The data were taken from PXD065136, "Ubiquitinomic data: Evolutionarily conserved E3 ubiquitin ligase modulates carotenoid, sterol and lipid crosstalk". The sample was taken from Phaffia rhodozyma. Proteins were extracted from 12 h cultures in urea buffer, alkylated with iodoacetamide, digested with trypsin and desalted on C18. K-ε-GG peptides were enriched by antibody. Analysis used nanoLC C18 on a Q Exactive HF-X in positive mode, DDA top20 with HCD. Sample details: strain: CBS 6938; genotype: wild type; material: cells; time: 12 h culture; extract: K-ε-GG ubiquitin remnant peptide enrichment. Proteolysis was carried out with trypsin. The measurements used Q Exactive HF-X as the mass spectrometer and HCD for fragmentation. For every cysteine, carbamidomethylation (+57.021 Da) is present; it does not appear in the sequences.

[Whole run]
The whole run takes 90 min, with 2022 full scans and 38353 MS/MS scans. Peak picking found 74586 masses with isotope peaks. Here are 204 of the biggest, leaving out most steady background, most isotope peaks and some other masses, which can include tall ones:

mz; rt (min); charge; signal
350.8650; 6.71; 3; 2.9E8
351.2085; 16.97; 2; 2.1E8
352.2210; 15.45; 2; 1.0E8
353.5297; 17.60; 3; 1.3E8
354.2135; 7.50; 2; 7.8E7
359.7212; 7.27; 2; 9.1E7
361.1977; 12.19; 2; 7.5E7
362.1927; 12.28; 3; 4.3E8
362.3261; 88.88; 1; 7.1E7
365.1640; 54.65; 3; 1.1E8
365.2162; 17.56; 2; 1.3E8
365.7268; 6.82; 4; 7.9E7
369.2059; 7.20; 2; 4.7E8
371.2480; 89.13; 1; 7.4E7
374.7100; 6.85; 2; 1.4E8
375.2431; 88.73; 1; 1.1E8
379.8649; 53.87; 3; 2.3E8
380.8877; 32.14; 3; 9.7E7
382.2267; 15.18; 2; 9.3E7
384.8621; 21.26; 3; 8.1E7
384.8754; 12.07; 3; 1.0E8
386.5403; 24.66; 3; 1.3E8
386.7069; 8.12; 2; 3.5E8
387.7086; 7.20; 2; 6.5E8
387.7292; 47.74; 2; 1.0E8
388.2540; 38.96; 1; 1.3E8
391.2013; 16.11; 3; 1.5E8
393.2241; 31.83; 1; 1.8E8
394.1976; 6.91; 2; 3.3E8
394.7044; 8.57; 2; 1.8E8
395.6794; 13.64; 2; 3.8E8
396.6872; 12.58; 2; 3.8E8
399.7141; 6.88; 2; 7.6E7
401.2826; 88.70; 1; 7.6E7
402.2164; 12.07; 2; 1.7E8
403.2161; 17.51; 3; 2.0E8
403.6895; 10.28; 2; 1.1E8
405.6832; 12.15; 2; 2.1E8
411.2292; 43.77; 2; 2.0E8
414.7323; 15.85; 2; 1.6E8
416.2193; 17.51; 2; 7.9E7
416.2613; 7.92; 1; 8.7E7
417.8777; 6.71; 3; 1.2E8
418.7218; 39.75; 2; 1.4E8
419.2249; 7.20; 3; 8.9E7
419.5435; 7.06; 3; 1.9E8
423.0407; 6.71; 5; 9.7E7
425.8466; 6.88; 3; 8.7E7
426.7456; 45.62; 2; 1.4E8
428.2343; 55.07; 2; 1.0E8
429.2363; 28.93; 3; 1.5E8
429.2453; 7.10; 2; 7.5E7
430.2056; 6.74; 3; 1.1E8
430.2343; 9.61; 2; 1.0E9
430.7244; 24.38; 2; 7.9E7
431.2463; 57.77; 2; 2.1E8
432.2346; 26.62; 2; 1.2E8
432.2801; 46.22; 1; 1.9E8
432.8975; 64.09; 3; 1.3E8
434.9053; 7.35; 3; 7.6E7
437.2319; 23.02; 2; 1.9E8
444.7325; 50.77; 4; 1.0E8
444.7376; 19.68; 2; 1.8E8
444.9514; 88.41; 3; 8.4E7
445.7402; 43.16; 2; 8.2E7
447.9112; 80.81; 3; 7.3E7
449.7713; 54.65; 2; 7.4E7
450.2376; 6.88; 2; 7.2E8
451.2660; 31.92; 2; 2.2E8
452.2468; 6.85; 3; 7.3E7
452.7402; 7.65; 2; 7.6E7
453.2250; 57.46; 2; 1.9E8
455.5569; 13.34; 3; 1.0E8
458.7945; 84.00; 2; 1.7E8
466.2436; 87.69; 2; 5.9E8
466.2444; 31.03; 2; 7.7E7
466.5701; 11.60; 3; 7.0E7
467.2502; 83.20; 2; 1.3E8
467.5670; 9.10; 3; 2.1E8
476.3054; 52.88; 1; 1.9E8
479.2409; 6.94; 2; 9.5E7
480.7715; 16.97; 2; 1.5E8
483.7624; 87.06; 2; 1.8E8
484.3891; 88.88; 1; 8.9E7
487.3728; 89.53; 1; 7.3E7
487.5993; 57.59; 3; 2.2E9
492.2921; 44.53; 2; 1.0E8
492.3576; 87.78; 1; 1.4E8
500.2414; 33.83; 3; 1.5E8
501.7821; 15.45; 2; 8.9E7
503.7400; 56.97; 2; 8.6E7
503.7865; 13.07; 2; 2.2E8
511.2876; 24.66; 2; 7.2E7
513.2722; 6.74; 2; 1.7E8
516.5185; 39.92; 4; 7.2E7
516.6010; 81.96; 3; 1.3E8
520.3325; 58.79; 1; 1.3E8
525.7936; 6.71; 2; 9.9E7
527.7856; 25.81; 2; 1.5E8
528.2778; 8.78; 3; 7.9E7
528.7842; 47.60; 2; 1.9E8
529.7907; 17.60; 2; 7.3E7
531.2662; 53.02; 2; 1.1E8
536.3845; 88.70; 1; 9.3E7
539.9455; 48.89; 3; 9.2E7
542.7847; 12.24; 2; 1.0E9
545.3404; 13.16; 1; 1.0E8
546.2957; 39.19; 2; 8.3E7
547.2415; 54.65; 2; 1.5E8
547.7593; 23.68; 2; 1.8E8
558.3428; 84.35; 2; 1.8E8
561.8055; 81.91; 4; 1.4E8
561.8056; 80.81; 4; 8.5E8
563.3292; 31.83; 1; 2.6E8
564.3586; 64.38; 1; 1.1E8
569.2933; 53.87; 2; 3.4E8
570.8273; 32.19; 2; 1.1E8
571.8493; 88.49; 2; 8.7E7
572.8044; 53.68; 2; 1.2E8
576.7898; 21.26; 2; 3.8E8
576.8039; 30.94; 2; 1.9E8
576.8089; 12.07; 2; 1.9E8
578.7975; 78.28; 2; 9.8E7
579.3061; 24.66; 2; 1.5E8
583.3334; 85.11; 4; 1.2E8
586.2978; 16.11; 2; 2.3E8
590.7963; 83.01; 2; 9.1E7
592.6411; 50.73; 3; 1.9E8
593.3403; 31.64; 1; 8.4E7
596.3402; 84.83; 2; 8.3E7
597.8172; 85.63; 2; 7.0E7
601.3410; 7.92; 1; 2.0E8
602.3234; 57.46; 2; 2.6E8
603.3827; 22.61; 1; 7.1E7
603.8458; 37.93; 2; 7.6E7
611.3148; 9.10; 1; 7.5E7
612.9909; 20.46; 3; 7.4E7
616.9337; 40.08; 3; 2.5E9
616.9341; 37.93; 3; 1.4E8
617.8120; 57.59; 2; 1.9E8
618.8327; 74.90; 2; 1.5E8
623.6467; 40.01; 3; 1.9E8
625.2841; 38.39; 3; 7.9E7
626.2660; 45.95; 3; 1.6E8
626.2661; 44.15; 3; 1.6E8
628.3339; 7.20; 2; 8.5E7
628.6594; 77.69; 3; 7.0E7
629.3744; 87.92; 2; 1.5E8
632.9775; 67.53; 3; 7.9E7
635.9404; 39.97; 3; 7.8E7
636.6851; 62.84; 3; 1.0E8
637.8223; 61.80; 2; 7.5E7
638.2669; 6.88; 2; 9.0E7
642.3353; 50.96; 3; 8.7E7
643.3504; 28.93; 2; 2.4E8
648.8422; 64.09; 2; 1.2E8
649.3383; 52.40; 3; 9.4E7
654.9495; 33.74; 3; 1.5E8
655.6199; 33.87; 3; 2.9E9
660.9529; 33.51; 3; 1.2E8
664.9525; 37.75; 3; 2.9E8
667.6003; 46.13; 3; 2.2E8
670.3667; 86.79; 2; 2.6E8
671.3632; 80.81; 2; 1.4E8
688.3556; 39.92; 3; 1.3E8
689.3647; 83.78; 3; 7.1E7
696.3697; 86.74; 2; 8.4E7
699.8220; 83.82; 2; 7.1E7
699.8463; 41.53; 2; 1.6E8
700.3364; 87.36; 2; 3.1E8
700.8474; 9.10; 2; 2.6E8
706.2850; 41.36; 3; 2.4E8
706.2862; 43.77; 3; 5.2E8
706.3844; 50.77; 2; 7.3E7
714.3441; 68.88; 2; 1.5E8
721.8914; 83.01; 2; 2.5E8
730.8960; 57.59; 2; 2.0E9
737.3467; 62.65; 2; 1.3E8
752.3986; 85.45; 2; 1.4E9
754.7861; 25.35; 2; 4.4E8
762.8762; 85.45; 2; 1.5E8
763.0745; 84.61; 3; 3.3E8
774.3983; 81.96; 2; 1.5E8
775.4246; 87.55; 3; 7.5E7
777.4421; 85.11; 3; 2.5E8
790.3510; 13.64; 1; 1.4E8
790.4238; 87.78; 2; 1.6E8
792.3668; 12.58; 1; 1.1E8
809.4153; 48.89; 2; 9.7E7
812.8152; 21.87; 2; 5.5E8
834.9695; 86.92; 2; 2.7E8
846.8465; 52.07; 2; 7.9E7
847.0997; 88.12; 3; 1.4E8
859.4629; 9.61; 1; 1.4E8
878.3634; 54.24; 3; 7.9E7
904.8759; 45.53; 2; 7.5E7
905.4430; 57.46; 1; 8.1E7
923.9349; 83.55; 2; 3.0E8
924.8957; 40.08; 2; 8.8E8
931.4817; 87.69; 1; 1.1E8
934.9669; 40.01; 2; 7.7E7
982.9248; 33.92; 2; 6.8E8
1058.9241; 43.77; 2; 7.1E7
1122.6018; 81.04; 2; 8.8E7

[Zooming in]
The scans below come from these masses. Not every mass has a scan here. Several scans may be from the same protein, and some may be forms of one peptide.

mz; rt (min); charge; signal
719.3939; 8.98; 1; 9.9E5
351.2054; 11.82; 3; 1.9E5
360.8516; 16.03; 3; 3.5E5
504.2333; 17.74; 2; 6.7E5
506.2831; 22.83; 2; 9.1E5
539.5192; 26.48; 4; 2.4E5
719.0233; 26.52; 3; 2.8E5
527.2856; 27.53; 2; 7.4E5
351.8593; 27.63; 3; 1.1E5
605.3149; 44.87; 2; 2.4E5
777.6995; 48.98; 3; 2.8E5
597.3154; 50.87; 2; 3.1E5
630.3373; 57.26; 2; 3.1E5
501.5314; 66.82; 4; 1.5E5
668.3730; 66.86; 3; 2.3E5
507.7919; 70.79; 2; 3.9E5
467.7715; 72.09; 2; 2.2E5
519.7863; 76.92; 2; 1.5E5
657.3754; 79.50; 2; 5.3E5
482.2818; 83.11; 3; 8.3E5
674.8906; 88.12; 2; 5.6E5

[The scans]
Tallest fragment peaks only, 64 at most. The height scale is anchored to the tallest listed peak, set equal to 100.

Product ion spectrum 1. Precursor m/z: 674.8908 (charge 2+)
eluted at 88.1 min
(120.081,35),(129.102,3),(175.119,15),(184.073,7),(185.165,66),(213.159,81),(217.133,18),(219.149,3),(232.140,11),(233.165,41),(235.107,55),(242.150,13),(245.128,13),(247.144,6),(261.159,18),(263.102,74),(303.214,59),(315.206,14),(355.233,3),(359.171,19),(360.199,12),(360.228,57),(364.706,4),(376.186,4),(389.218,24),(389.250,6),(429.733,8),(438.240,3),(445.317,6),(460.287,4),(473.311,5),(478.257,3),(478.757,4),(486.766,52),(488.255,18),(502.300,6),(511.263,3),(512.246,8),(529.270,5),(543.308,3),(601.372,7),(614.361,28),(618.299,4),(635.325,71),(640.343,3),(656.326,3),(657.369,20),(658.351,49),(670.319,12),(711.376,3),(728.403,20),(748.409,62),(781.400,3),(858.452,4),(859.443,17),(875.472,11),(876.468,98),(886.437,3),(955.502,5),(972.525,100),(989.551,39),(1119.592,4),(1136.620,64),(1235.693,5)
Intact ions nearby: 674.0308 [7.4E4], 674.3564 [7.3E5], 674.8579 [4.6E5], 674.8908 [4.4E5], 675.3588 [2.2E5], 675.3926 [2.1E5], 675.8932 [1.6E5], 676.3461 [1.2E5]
Candidate: IVFIQIFQQGR (very high, 99%)
Interpreted peaks: y(1) = 175.12, y(2) = 232.14, y(3) = 360.20, y(4) = 488.26, y(5) = 635.33, y(6) = 748.41, y(7) = 876.47, y(8) = 989.55, y(9) = 1136.62, y(10) = 1235.69, b(2) = 213.16, b(3) = 360.23, b(4) = 473.31, b(5) = 601.37, y(5)-NH3 = 618.30, y(7)-NH3 = 859.44, y(8)-NH3 = 972.53, y(8)-NH3++ = 486.77, y(9)-NH3 = 1119.59, a(2) = 185.17, a(4) = 445.32, int VF-CO = 219.15, int FI-CO = 233.17, int IQ = 242.15, int VF = 247.14, int FI = 261.16, int IQI = 355.23, int FIQ = 389.22, int FIQI = 502.30, immonium F = 120.08

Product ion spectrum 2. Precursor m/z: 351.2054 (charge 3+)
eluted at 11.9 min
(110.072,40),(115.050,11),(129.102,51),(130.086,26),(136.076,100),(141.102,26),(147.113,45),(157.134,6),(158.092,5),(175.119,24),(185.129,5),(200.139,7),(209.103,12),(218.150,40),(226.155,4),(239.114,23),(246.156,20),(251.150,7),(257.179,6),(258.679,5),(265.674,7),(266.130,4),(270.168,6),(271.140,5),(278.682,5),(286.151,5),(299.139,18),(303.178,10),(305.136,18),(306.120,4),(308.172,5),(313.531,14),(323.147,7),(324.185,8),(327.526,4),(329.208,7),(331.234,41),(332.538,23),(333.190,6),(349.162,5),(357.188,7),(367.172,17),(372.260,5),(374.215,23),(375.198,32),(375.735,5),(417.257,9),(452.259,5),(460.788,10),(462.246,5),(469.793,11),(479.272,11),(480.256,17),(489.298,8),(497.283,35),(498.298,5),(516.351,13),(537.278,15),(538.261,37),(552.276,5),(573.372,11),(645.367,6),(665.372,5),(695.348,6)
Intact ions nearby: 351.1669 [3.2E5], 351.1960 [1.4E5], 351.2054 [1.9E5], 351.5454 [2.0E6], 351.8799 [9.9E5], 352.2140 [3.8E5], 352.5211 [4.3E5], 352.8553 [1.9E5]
Candidate: AHVVDINRK (very high, 99%)
Interpreted peaks: y(1) = 147.11, y(3) = 417.26, y(4)++ = 265.67, y(5) = 645.37, y(8)+++ = 327.53, b(2) = 209.10, b(3) = 308.17, b(7)++ = 375.20, y(1)-H2O = 129.10, y(1)-NH3 = 130.09, immonium H = 110.07

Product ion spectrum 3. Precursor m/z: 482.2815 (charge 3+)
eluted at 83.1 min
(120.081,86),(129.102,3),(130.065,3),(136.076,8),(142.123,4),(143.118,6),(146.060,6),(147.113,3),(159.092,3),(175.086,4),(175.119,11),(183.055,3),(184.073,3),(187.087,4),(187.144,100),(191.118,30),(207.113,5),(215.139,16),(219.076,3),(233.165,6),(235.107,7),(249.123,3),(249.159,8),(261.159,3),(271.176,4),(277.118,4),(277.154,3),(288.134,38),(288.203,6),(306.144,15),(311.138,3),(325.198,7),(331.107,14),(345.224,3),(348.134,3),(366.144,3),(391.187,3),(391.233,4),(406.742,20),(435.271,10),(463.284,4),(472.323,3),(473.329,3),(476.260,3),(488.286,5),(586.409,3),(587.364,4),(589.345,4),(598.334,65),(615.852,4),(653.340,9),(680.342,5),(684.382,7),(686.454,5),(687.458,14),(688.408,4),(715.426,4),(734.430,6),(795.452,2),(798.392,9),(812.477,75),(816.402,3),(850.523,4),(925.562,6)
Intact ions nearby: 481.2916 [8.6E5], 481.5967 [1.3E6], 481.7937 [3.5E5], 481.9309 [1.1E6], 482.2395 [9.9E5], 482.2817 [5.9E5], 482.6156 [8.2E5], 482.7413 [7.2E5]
Candidate: TIASFLPARPPFK (very high, 99%)
Interpreted peaks: y(1) = 147.11, y(3) = 391.23, y(4) = 488.29, y(6) = 715.43, y(7) = 812.48, y(7)++ = 406.74, y(8) = 925.56, y(8)++ = 463.28, y(11)++ = 615.85, b(2) = 215.14, y(1)-H2O = 129.10, y(2)-NH3 = 277.15, y(7)-NH3 = 795.45, a(2) = 187.14, int SF-CO = 207.11, int FL-CO = 233.17, int SF = 235.11, int FL = 261.16, int ASF-H2O = 288.13, int ASF = 306.14, int PAR = 325.20, immonium F = 120.08

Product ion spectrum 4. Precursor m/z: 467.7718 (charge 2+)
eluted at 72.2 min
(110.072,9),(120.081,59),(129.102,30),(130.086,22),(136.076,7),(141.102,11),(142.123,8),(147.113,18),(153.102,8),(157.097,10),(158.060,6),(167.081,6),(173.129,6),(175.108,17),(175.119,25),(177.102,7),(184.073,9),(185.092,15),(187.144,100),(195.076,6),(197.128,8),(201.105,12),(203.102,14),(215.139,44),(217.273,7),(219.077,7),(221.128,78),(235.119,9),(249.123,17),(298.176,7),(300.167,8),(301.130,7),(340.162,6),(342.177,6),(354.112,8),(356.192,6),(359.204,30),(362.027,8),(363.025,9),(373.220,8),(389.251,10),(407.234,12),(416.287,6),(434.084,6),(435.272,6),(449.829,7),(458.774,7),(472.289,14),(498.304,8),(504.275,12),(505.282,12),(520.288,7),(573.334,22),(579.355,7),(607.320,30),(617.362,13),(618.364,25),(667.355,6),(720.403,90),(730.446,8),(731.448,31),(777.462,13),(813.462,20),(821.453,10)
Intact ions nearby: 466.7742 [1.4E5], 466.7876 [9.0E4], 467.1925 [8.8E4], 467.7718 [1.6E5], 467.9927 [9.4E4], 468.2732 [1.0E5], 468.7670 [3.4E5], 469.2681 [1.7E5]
Candidate: TLLSFPTR (high, 85%)
Interpreted peaks: y(1) = 175.12, y(3) = 373.22, y(4) = 520.29, y(5) = 607.32, y(6) = 720.40, b(2) = 215.14, y(3)-NH3 = 356.19, b(2)-H2O = 197.13, a(2) = 187.14, immonium F = 120.08

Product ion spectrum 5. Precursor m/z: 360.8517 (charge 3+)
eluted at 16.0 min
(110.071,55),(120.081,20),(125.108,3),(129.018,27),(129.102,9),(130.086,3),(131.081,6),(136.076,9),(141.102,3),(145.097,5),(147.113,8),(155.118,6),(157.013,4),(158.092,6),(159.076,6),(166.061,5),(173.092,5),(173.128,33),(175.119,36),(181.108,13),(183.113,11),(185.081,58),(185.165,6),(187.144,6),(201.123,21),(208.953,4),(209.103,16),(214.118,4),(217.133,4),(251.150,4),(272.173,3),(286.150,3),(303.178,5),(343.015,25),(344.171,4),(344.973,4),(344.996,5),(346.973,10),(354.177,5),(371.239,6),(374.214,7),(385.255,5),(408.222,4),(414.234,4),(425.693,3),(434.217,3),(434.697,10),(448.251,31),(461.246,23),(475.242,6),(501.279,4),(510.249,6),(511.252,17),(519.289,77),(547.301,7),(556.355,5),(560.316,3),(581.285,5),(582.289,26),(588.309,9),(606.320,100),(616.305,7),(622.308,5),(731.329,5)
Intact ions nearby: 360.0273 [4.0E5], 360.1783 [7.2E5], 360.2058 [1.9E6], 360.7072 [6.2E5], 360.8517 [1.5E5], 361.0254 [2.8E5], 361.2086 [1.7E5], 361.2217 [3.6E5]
Candidate: VIHCTWHK (high, 90%)
Interpreted peaks: y(1) = 147.11, y(4)++ = 286.15, y(5) = 731.33, y(6)++ = 434.70, b(4) = 510.25, y(1)-H2O = 129.10, y(1)-NH3 = 130.09, y(6)-H2O++ = 425.69, a(2) = 185.17, immonium H = 110.07

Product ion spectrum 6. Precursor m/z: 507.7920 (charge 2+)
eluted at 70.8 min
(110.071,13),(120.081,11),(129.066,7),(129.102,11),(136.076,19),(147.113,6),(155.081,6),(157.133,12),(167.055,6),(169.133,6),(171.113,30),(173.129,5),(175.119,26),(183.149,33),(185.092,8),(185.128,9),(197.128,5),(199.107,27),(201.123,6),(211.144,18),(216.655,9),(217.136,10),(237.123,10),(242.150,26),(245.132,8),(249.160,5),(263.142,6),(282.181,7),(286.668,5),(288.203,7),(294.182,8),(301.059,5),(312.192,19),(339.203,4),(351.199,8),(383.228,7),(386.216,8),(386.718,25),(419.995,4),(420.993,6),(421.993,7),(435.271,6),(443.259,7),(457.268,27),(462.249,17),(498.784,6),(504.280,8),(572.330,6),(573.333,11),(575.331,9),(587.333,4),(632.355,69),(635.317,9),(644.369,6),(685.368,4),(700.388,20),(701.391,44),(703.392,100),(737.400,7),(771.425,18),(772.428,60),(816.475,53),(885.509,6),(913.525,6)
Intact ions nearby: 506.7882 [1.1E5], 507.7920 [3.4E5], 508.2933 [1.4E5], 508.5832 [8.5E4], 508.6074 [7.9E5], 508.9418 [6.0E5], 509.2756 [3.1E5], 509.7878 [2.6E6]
Candidate: TPLAGLGMVR (very high, 99%)
Interpreted peaks: y(1) = 175.12, y(4) = 462.25, y(5) = 575.33, y(6) = 632.36, y(7) = 703.39, y(8) = 816.48, y(9) = 913.53, y(9)++ = 457.27, b(2) = 199.11, b(3) = 312.19, b(4) = 383.23, b(3)-H2O = 294.18, a(2) = 171.11, prec-H2O++ = 498.78, int AG = 129.07, int LA-CO = 157.13, int PL-CO = 183.15, int LA = 185.13, int PL = 211.14, int LAG = 242.15, int PLA = 282.18, int PLAG = 339.20

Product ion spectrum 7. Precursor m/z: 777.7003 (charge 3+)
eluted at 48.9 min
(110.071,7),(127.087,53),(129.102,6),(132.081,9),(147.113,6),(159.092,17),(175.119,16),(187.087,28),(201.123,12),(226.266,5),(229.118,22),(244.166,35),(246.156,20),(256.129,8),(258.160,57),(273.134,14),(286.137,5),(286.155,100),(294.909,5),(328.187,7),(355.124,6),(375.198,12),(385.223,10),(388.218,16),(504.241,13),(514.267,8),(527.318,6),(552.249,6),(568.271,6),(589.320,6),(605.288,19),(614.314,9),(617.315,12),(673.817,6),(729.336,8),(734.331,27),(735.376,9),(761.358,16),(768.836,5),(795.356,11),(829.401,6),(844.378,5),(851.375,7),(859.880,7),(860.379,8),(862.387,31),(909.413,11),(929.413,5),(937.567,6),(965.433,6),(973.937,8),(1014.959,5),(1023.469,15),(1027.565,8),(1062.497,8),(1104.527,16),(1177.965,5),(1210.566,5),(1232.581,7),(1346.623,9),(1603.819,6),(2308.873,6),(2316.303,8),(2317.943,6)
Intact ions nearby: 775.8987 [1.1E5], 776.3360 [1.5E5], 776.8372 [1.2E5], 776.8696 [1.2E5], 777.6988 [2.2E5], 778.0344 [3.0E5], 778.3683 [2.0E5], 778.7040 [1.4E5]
Candidate: VWVEVEDQNQK(+114.04)QETEEAR (very high, 99%)
Interpreted peaks: y(1) = 175.12, y(2) = 246.16, y(3) = 375.20, y(4) = 504.24, y(5) = 605.29, y(6) = 734.33, y(7) = 862.39, y(8) = 1104.53, y(9) = 1232.58, y(10) = 1346.62, y(10)++ = 673.82, y(12)++ = 795.36, y(13)++ = 859.88, y(14)++ = 909.41, y(15)++ = 973.94, y(16)++ = 1023.47, b(2) = 286.16, b(3) = 385.22, b(4) = 514.27, y(7)-H2O = 844.38, y(11)-NH3++ = 729.34, y(13)-NH3++ = 851.38, y(16)-NH3++ = 1014.96, a(2) = 258.16, int VE-CO = 201.12, int VE = 229.12, int VEV = 328.19, immonium W = 159.09, y(13)++ isotope = 860.38

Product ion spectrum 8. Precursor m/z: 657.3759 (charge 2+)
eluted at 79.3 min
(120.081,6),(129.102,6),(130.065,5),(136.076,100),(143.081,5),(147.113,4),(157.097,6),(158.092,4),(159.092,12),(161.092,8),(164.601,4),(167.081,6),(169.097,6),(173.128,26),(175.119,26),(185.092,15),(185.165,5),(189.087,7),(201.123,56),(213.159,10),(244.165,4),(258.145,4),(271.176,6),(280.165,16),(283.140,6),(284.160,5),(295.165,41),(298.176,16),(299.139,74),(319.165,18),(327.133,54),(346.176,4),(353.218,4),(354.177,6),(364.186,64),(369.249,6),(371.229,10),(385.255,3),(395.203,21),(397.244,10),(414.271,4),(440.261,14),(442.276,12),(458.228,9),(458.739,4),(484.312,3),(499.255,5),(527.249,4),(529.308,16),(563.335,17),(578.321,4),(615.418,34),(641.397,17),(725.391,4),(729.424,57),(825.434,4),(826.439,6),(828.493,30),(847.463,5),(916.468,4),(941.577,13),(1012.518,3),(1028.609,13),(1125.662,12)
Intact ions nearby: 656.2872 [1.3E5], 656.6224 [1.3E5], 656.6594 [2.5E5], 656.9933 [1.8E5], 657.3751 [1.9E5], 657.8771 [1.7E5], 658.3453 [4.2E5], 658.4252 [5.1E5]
Candidate: TSPSLVSLSGPLR (very high, 99%)
Interpreted peaks: y(1) = 175.12, y(3) = 385.26, y(4) = 442.28, y(5) = 529.31, y(7) = 729.42, y(8) = 828.49, y(9) = 941.58, y(10) = 1028.61, y(11) = 1125.66, y(11)++ = 563.34, b(2) = 189.09, y(1)-NH3 = 158.09, y(2)-NH3 = 271.18, a(2) = 161.09, a(3) = 258.15, int PSL-H2O = 280.17, int PSL = 298.18, int PSLV = 397.24

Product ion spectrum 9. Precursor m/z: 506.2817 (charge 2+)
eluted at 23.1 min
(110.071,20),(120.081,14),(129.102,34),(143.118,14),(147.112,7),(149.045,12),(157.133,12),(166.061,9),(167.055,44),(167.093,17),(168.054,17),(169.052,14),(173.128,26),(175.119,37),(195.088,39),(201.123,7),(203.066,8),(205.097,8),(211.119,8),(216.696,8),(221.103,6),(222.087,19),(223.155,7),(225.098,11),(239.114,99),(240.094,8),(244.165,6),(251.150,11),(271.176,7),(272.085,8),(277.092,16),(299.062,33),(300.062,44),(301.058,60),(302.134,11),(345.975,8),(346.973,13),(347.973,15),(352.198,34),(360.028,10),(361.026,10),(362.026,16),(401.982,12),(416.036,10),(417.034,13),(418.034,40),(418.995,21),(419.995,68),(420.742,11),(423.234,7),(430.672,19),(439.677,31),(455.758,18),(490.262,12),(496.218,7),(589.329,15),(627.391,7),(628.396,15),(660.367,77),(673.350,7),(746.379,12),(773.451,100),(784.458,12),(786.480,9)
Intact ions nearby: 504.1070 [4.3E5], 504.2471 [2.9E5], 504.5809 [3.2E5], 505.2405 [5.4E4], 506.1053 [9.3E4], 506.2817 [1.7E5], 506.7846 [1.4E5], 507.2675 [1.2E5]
Candidate: THLAVVSER (very high, 99%)
Interpreted peaks: y(1) = 175.12, y(4) = 490.26, y(5) = 589.33, y(6) = 660.37, y(7) = 773.45, y(8)++ = 455.76, b(2) = 239.11, b(3) = 352.20, b(4) = 423.23, b(2)-H2O = 221.10, a(2) = 211.12, immonium H = 110.07

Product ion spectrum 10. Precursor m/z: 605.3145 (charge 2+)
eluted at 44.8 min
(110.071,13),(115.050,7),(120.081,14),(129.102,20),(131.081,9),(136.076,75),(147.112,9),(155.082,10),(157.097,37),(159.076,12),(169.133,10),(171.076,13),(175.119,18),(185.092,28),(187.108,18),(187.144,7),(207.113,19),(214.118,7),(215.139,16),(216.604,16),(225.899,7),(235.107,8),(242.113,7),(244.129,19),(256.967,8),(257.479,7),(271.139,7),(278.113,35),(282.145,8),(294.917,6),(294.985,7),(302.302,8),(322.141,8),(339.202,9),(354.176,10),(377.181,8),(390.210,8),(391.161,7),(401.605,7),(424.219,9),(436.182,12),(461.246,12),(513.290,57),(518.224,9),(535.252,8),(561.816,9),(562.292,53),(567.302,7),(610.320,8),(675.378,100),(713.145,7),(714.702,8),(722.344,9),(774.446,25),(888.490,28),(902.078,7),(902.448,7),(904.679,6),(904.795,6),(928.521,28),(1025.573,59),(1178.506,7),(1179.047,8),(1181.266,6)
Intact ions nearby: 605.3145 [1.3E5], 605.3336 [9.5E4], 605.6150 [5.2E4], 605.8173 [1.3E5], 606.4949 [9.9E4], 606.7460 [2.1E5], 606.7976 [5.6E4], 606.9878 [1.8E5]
Candidate: SAYNVITATNR (very high, 99%)
Interpreted peaks: y(1) = 175.12, y(3) = 390.21, y(4) = 461.25, y(5) = 562.29, y(6) = 675.38, y(7) = 774.45, y(8) = 888.49, b(2) = 159.08, b(3) = 322.14, b(4) = 436.18, b(5) = 535.25, b(5)-NH3 = 518.22, a(2) = 131.08, int YNV = 377.18, immonium Y = 136.08

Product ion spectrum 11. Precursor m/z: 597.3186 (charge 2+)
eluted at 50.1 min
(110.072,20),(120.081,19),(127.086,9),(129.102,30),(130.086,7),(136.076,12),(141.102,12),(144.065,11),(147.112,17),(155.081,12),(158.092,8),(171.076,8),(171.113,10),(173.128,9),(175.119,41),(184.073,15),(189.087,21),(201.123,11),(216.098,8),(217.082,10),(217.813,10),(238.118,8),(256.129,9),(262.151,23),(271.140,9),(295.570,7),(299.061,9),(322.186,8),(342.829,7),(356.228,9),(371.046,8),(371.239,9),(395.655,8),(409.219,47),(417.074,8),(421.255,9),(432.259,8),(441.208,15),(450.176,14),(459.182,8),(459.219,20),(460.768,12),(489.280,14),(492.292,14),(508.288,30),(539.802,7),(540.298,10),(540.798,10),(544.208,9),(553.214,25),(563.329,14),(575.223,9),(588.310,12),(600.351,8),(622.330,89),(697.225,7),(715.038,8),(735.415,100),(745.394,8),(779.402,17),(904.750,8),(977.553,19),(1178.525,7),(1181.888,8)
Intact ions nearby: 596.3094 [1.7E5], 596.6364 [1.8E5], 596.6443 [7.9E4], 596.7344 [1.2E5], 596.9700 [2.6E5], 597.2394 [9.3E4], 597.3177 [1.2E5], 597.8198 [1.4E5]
Candidate: DTK(+114.04)LNVFSR (very high, 99%)
Interpreted peaks: y(1) = 175.12, y(2) = 262.15, y(3) = 409.22, y(4) = 508.29, y(5) = 622.33, y(6) = 735.42, y(7) = 977.55, y(7)++ = 489.28, y(8)++ = 539.80, b(2) = 217.08, b(3) = 459.22, y(1)-NH3 = 158.09, b(3)-H2O = 441.21, a(2) = 189.09, prec-H2O++ = 588.31, int K(+114.04)L = 356.23, immonium F = 120.08

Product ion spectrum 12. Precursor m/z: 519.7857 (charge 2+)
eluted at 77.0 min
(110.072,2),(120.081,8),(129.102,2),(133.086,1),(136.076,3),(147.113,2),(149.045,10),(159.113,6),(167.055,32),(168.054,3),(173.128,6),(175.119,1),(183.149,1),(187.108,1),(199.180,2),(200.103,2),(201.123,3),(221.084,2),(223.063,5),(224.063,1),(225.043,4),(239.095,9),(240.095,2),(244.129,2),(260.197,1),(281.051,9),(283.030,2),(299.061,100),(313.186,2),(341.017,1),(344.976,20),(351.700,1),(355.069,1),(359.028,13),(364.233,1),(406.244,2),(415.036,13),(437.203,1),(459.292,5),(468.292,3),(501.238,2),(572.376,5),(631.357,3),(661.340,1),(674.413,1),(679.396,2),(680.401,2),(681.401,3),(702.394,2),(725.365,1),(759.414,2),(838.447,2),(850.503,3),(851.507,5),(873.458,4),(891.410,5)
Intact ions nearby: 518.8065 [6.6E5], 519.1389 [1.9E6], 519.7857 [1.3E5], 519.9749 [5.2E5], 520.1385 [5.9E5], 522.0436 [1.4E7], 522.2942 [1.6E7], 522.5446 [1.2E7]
Candidate: TVISFVMNK (high, 90%)
Interpreted peaks: y(1) = 147.11, y(6) = 725.37, y(7) = 838.45, b(2) = 201.12, y(1)-H2O = 129.10, y(2)-NH3 = 244.13, a(2) = 173.13, immonium F = 120.08

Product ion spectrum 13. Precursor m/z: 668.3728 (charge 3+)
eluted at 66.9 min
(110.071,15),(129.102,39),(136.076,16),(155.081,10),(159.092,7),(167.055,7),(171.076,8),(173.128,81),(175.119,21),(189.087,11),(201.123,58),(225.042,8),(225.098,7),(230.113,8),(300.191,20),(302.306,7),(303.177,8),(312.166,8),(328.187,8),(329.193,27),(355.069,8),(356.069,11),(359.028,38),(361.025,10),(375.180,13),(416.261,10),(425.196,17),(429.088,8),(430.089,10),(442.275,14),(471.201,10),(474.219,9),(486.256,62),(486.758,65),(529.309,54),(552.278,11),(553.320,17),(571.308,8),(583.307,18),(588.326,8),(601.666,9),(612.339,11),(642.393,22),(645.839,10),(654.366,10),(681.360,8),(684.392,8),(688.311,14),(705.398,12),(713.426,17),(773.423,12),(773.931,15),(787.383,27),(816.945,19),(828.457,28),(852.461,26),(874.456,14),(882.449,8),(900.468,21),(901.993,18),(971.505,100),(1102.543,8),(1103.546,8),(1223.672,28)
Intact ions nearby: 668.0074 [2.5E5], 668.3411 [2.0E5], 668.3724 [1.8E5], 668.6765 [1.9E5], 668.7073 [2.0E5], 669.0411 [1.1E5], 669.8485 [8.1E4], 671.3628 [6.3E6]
Candidate: SIVASHGKPGAGLDALSLPGR (very high, 99%)
Interpreted peaks: y(1) = 175.12, y(3) = 329.19, y(4) = 442.28, y(5) = 529.31, y(6) = 642.39, y(7) = 713.43, y(8) = 828.46, y(13) = 1223.67, y(13)++ = 612.34, y(16)++ = 773.42, y(17)++ = 816.95, y(18)++ = 852.46, y(19)++ = 901.99, y(19)+++ = 601.67, b(2) = 201.12, b(3) = 300.19, b(13)++ = 588.33, b(14)++ = 645.84, b(15)++ = 681.36, y(3)-NH3 = 312.17, a(2) = 173.13, int PG = 155.08, int SH = 225.10, immonium H = 110.07, y(16)++ isotope = 773.93
Likely also present: SEKEVDVLMPGYTHLQR/3 at m/z 668.01, with y(2) = 303.18, y(3) = 416.26, b(4) = 474.22, y(4) = 553.32, y(5) = 654.37, b(6) = 688.31, b(7) = 787.38, y(7) = 874.46, b(8) = 900.47, y(8) = 971.51, y(9) = 1102.54

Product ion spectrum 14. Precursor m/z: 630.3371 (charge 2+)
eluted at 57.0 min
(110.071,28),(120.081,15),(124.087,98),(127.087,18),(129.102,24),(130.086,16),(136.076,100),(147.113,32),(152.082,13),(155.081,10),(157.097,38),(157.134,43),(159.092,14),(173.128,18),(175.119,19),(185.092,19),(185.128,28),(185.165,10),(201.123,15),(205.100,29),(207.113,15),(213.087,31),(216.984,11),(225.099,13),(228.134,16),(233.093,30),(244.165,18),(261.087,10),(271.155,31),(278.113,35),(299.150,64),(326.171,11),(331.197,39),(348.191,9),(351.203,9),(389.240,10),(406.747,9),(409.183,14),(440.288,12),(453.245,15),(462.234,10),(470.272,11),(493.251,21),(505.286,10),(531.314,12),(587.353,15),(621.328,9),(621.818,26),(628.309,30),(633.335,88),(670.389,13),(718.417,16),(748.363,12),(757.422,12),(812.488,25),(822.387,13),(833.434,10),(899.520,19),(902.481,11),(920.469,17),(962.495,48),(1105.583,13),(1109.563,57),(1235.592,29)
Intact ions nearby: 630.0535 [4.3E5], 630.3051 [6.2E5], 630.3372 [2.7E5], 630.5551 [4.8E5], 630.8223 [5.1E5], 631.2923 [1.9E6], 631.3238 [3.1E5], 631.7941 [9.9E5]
Candidate: TMQSPAISIPSK (high, 90%)
Interpreted peaks: y(1) = 147.11, y(3) = 331.20, y(5) = 531.31, y(8) = 812.49, y(8)++ = 406.75, y(9) = 899.52, b(2) = 233.09, y(1)-H2O = 129.10, y(1)-NH3 = 130.09, y(10)-H2O++ = 505.29, a(2) = 205.10, prec-H2O++ = 621.33, prec-NH3++ = 621.82

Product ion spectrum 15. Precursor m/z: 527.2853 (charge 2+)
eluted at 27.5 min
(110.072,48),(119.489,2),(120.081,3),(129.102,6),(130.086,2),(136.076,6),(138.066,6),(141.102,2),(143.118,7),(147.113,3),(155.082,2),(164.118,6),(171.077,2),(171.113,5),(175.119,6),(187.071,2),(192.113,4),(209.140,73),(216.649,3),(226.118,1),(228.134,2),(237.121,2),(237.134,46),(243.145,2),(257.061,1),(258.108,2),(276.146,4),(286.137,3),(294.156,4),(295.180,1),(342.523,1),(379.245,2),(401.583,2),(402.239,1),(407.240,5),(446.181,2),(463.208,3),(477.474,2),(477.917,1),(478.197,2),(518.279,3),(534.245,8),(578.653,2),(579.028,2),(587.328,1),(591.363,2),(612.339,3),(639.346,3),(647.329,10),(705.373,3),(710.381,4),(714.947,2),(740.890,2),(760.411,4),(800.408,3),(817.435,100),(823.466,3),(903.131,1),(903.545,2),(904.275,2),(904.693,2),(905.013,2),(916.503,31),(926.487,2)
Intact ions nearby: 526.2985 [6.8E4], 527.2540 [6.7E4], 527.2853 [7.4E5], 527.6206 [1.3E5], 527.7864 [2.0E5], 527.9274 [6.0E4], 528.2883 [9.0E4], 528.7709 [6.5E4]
Candidate: HVGLLACQR (very high, 99%)
Interpreted peaks: y(1) = 175.12, y(3) = 463.21, y(4) = 534.25, y(5) = 647.33, y(6) = 760.41, y(7) = 817.44, y(8) = 916.50, b(2) = 237.13, b(3) = 294.16, b(4) = 407.24, b(6) = 591.36, y(3)-NH3 = 446.18, y(7)-NH3 = 800.41, b(3)-H2O = 276.15, a(2) = 209.14, a(4) = 379.25, prec-H2O++ = 518.28, int GL-CO = 143.12, int GL = 171.11, immonium H = 110.07

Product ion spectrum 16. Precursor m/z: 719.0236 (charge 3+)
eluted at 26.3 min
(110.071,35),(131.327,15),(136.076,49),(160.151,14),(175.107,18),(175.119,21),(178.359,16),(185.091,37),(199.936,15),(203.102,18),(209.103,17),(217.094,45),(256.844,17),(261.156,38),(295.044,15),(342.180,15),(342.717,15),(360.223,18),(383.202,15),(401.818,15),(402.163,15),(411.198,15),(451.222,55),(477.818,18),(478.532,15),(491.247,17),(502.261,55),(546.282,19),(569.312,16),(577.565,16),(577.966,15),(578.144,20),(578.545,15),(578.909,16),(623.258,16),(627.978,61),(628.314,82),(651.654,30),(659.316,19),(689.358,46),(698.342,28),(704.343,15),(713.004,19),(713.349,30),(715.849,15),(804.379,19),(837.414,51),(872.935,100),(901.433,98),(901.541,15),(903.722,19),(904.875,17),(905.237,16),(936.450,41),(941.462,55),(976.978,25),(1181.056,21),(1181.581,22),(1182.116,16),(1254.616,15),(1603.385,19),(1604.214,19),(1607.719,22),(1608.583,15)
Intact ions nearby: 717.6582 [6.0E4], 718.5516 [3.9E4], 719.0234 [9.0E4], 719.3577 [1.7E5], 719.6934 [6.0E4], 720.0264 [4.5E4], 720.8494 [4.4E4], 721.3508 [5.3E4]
Candidate: TTAHASRPPATYPDSTQTPR (very high, 99%)
Interpreted peaks: y(1) = 175.12, y(6) = 689.36, y(7) = 804.38, y(8) = 901.43, y(8)++ = 451.22, y(13)++ = 715.85, y(15)++ = 837.41, y(16)++ = 872.94, y(17)++ = 941.46, y(17)+++ = 627.98, y(18)++ = 976.98, y(18)+++ = 651.65, b(2) = 203.10, b(4) = 411.20, b(11)++ = 546.28, b(12) = 1254.62, b(2)-H2O = 185.09, a(2) = 175.11, a(4) = 383.20, prec-NH3+++ = 713.35, int AH = 209.10, immonium H = 110.07, immonium Y = 136.08, y(17)+++ isotope = 628.31

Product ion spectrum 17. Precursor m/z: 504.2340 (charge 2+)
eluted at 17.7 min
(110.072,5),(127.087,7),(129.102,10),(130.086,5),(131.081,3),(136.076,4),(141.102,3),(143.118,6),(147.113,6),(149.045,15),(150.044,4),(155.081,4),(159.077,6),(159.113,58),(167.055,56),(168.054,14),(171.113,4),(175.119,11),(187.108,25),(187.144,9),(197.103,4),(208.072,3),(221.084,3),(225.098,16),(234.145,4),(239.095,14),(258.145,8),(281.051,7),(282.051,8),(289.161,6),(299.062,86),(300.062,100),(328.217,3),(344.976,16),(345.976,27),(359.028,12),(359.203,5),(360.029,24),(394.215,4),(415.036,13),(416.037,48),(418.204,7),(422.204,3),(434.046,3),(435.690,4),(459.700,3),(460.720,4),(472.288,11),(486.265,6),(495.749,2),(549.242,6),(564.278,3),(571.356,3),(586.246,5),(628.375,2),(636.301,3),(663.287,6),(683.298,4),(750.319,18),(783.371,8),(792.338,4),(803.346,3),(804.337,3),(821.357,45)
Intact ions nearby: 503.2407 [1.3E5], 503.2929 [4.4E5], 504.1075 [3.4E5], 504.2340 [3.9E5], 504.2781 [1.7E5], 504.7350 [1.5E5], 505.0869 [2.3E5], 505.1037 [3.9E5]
Candidate: SVASNMENR (high, 90%)
Interpreted peaks: y(1) = 175.12, y(2) = 289.16, y(3) = 418.20, y(4) = 549.24, y(5) = 663.29, y(6) = 750.32, y(7) = 821.36, y(8)++ = 460.72, b(2) = 187.11, b(3) = 258.15, y(7)-H2O = 803.35, y(7)-NH3 = 804.34, a(2) = 159.11

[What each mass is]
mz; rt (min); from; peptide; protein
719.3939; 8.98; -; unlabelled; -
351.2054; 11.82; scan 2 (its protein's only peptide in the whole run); AHVVDINRK; Spliceosome-associated coiled-coil protein (A0A0F7SY09) (rests on one peptide)
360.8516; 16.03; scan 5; VIHCTWHK; Pkinase-domain-containing protein (A0A0F7SPB7)
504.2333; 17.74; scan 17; SVASNMENR; Protein transport protein SEC31 (A0A0F7SQD3)
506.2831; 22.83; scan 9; THLAVVSER; BRO domain-containing protein 1 (A0A0F7SF77)
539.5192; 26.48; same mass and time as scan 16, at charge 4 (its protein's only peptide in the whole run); TTAHASRPPATYPDSTQTPR; Transcription initiation factor TFIID subunit 4 (A0A0F7SQJ4) (rests on one peptide)
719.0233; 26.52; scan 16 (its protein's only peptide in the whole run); TTAHASRPPATYPDSTQTPR; Transcription initiation factor TFIID subunit 4 (A0A0F7SQJ4) (rests on one peptide)
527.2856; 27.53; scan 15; HVGLLACQR; Predicted metal-dependent hydrolase, contains AlaS domain (A0A0F7SJQ5)
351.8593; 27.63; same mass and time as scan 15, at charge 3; HVGLLACQR; Predicted metal-dependent hydrolase, contains AlaS domain (A0A0F7SJQ5)
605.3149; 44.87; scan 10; SAYNVITATNR; Pkinase-domain-containing protein (A0A0F7SPB7)
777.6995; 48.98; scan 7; VWVEVEDQNQK(+114.04)QETEEAR; Predicted metal-dependent hydrolase, contains AlaS domain (A0A0F7SJQ5)
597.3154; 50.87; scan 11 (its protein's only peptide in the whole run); DTK(+114.04)LNVFSR; Beta-TrCP (Transducin repeats containing)/Slimb proteins (A0A0F7SQR7) (rests on one peptide)
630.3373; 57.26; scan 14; TMQSPAISIPSK; BRO domain-containing protein 1 (A0A0F7SF77)
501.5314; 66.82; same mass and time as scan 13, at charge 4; SIVASHGKPGAGLDALSLPGR; BRO domain-containing protein 1 (A0A0F7SF77)
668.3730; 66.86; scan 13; SIVASHGKPGAGLDALSLPGR; BRO domain-containing protein 1 (A0A0F7SF77)
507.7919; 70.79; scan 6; TPLAGLGMVR; Uncharacterized protein family UPF0592 (A0A0F7SPZ0)
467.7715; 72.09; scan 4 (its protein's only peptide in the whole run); TLLSFPTR; Centromere protein Scm3, N-terminal (A0A0F7SRK0) (rests on one peptide)
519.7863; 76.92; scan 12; TVISFVMNK; Uncharacterized protein family UPF0592 (A0A0F7SPZ0)
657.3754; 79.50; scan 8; TSPSLVSLSGPLR; Mitochondrial DNA polymerase catalytic subunit (A0A0F7SNB7)
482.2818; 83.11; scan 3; TIASFLPARPPFK; Mitochondrial DNA polymerase catalytic subunit (A0A0F7SNB7)
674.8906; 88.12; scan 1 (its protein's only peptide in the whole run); IVFIQIFQQGR; Tautomerase/MIF superfamily (A0A0F7SGU9) (rests on one peptide)

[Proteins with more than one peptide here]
- Scans 3 and 8: 2 peptides of Mitochondrial DNA polymerase catalytic subunit (A0A0F7SNB7, Phaffia rhodozyma). These scans cover residues 46-58 and 387-399 of its 1457 residues.
- Scans 5 and 10: 2 peptides of Pkinase-domain-containing protein (A0A0F7SPB7, Phaffia rhodozyma). These scans cover residues 40-47 and 316-326 of its 409 residues.
- Scans 6 and 12: 2 peptides of Uncharacterized protein family UPF0592 (A0A0F7SPZ0, Phaffia rhodozyma). These scans cover residues 322-331 and 1013-1021 of its 1857 residues.
- Scans 7 and 15: 2 peptides of Predicted metal-dependent hydrolase, contains AlaS domain (A0A0F7SJQ5, Phaffia rhodozyma). These scans cover residues 36-44 and 232-249 of its 498 residues.
- Scans 9, 13 and 14: 3 peptides of BRO domain-containing protein 1 (A0A0F7SF77, Phaffia rhodozyma). These scans cover residues 2-13, 316-324 and 433-453 of its 1054 residues.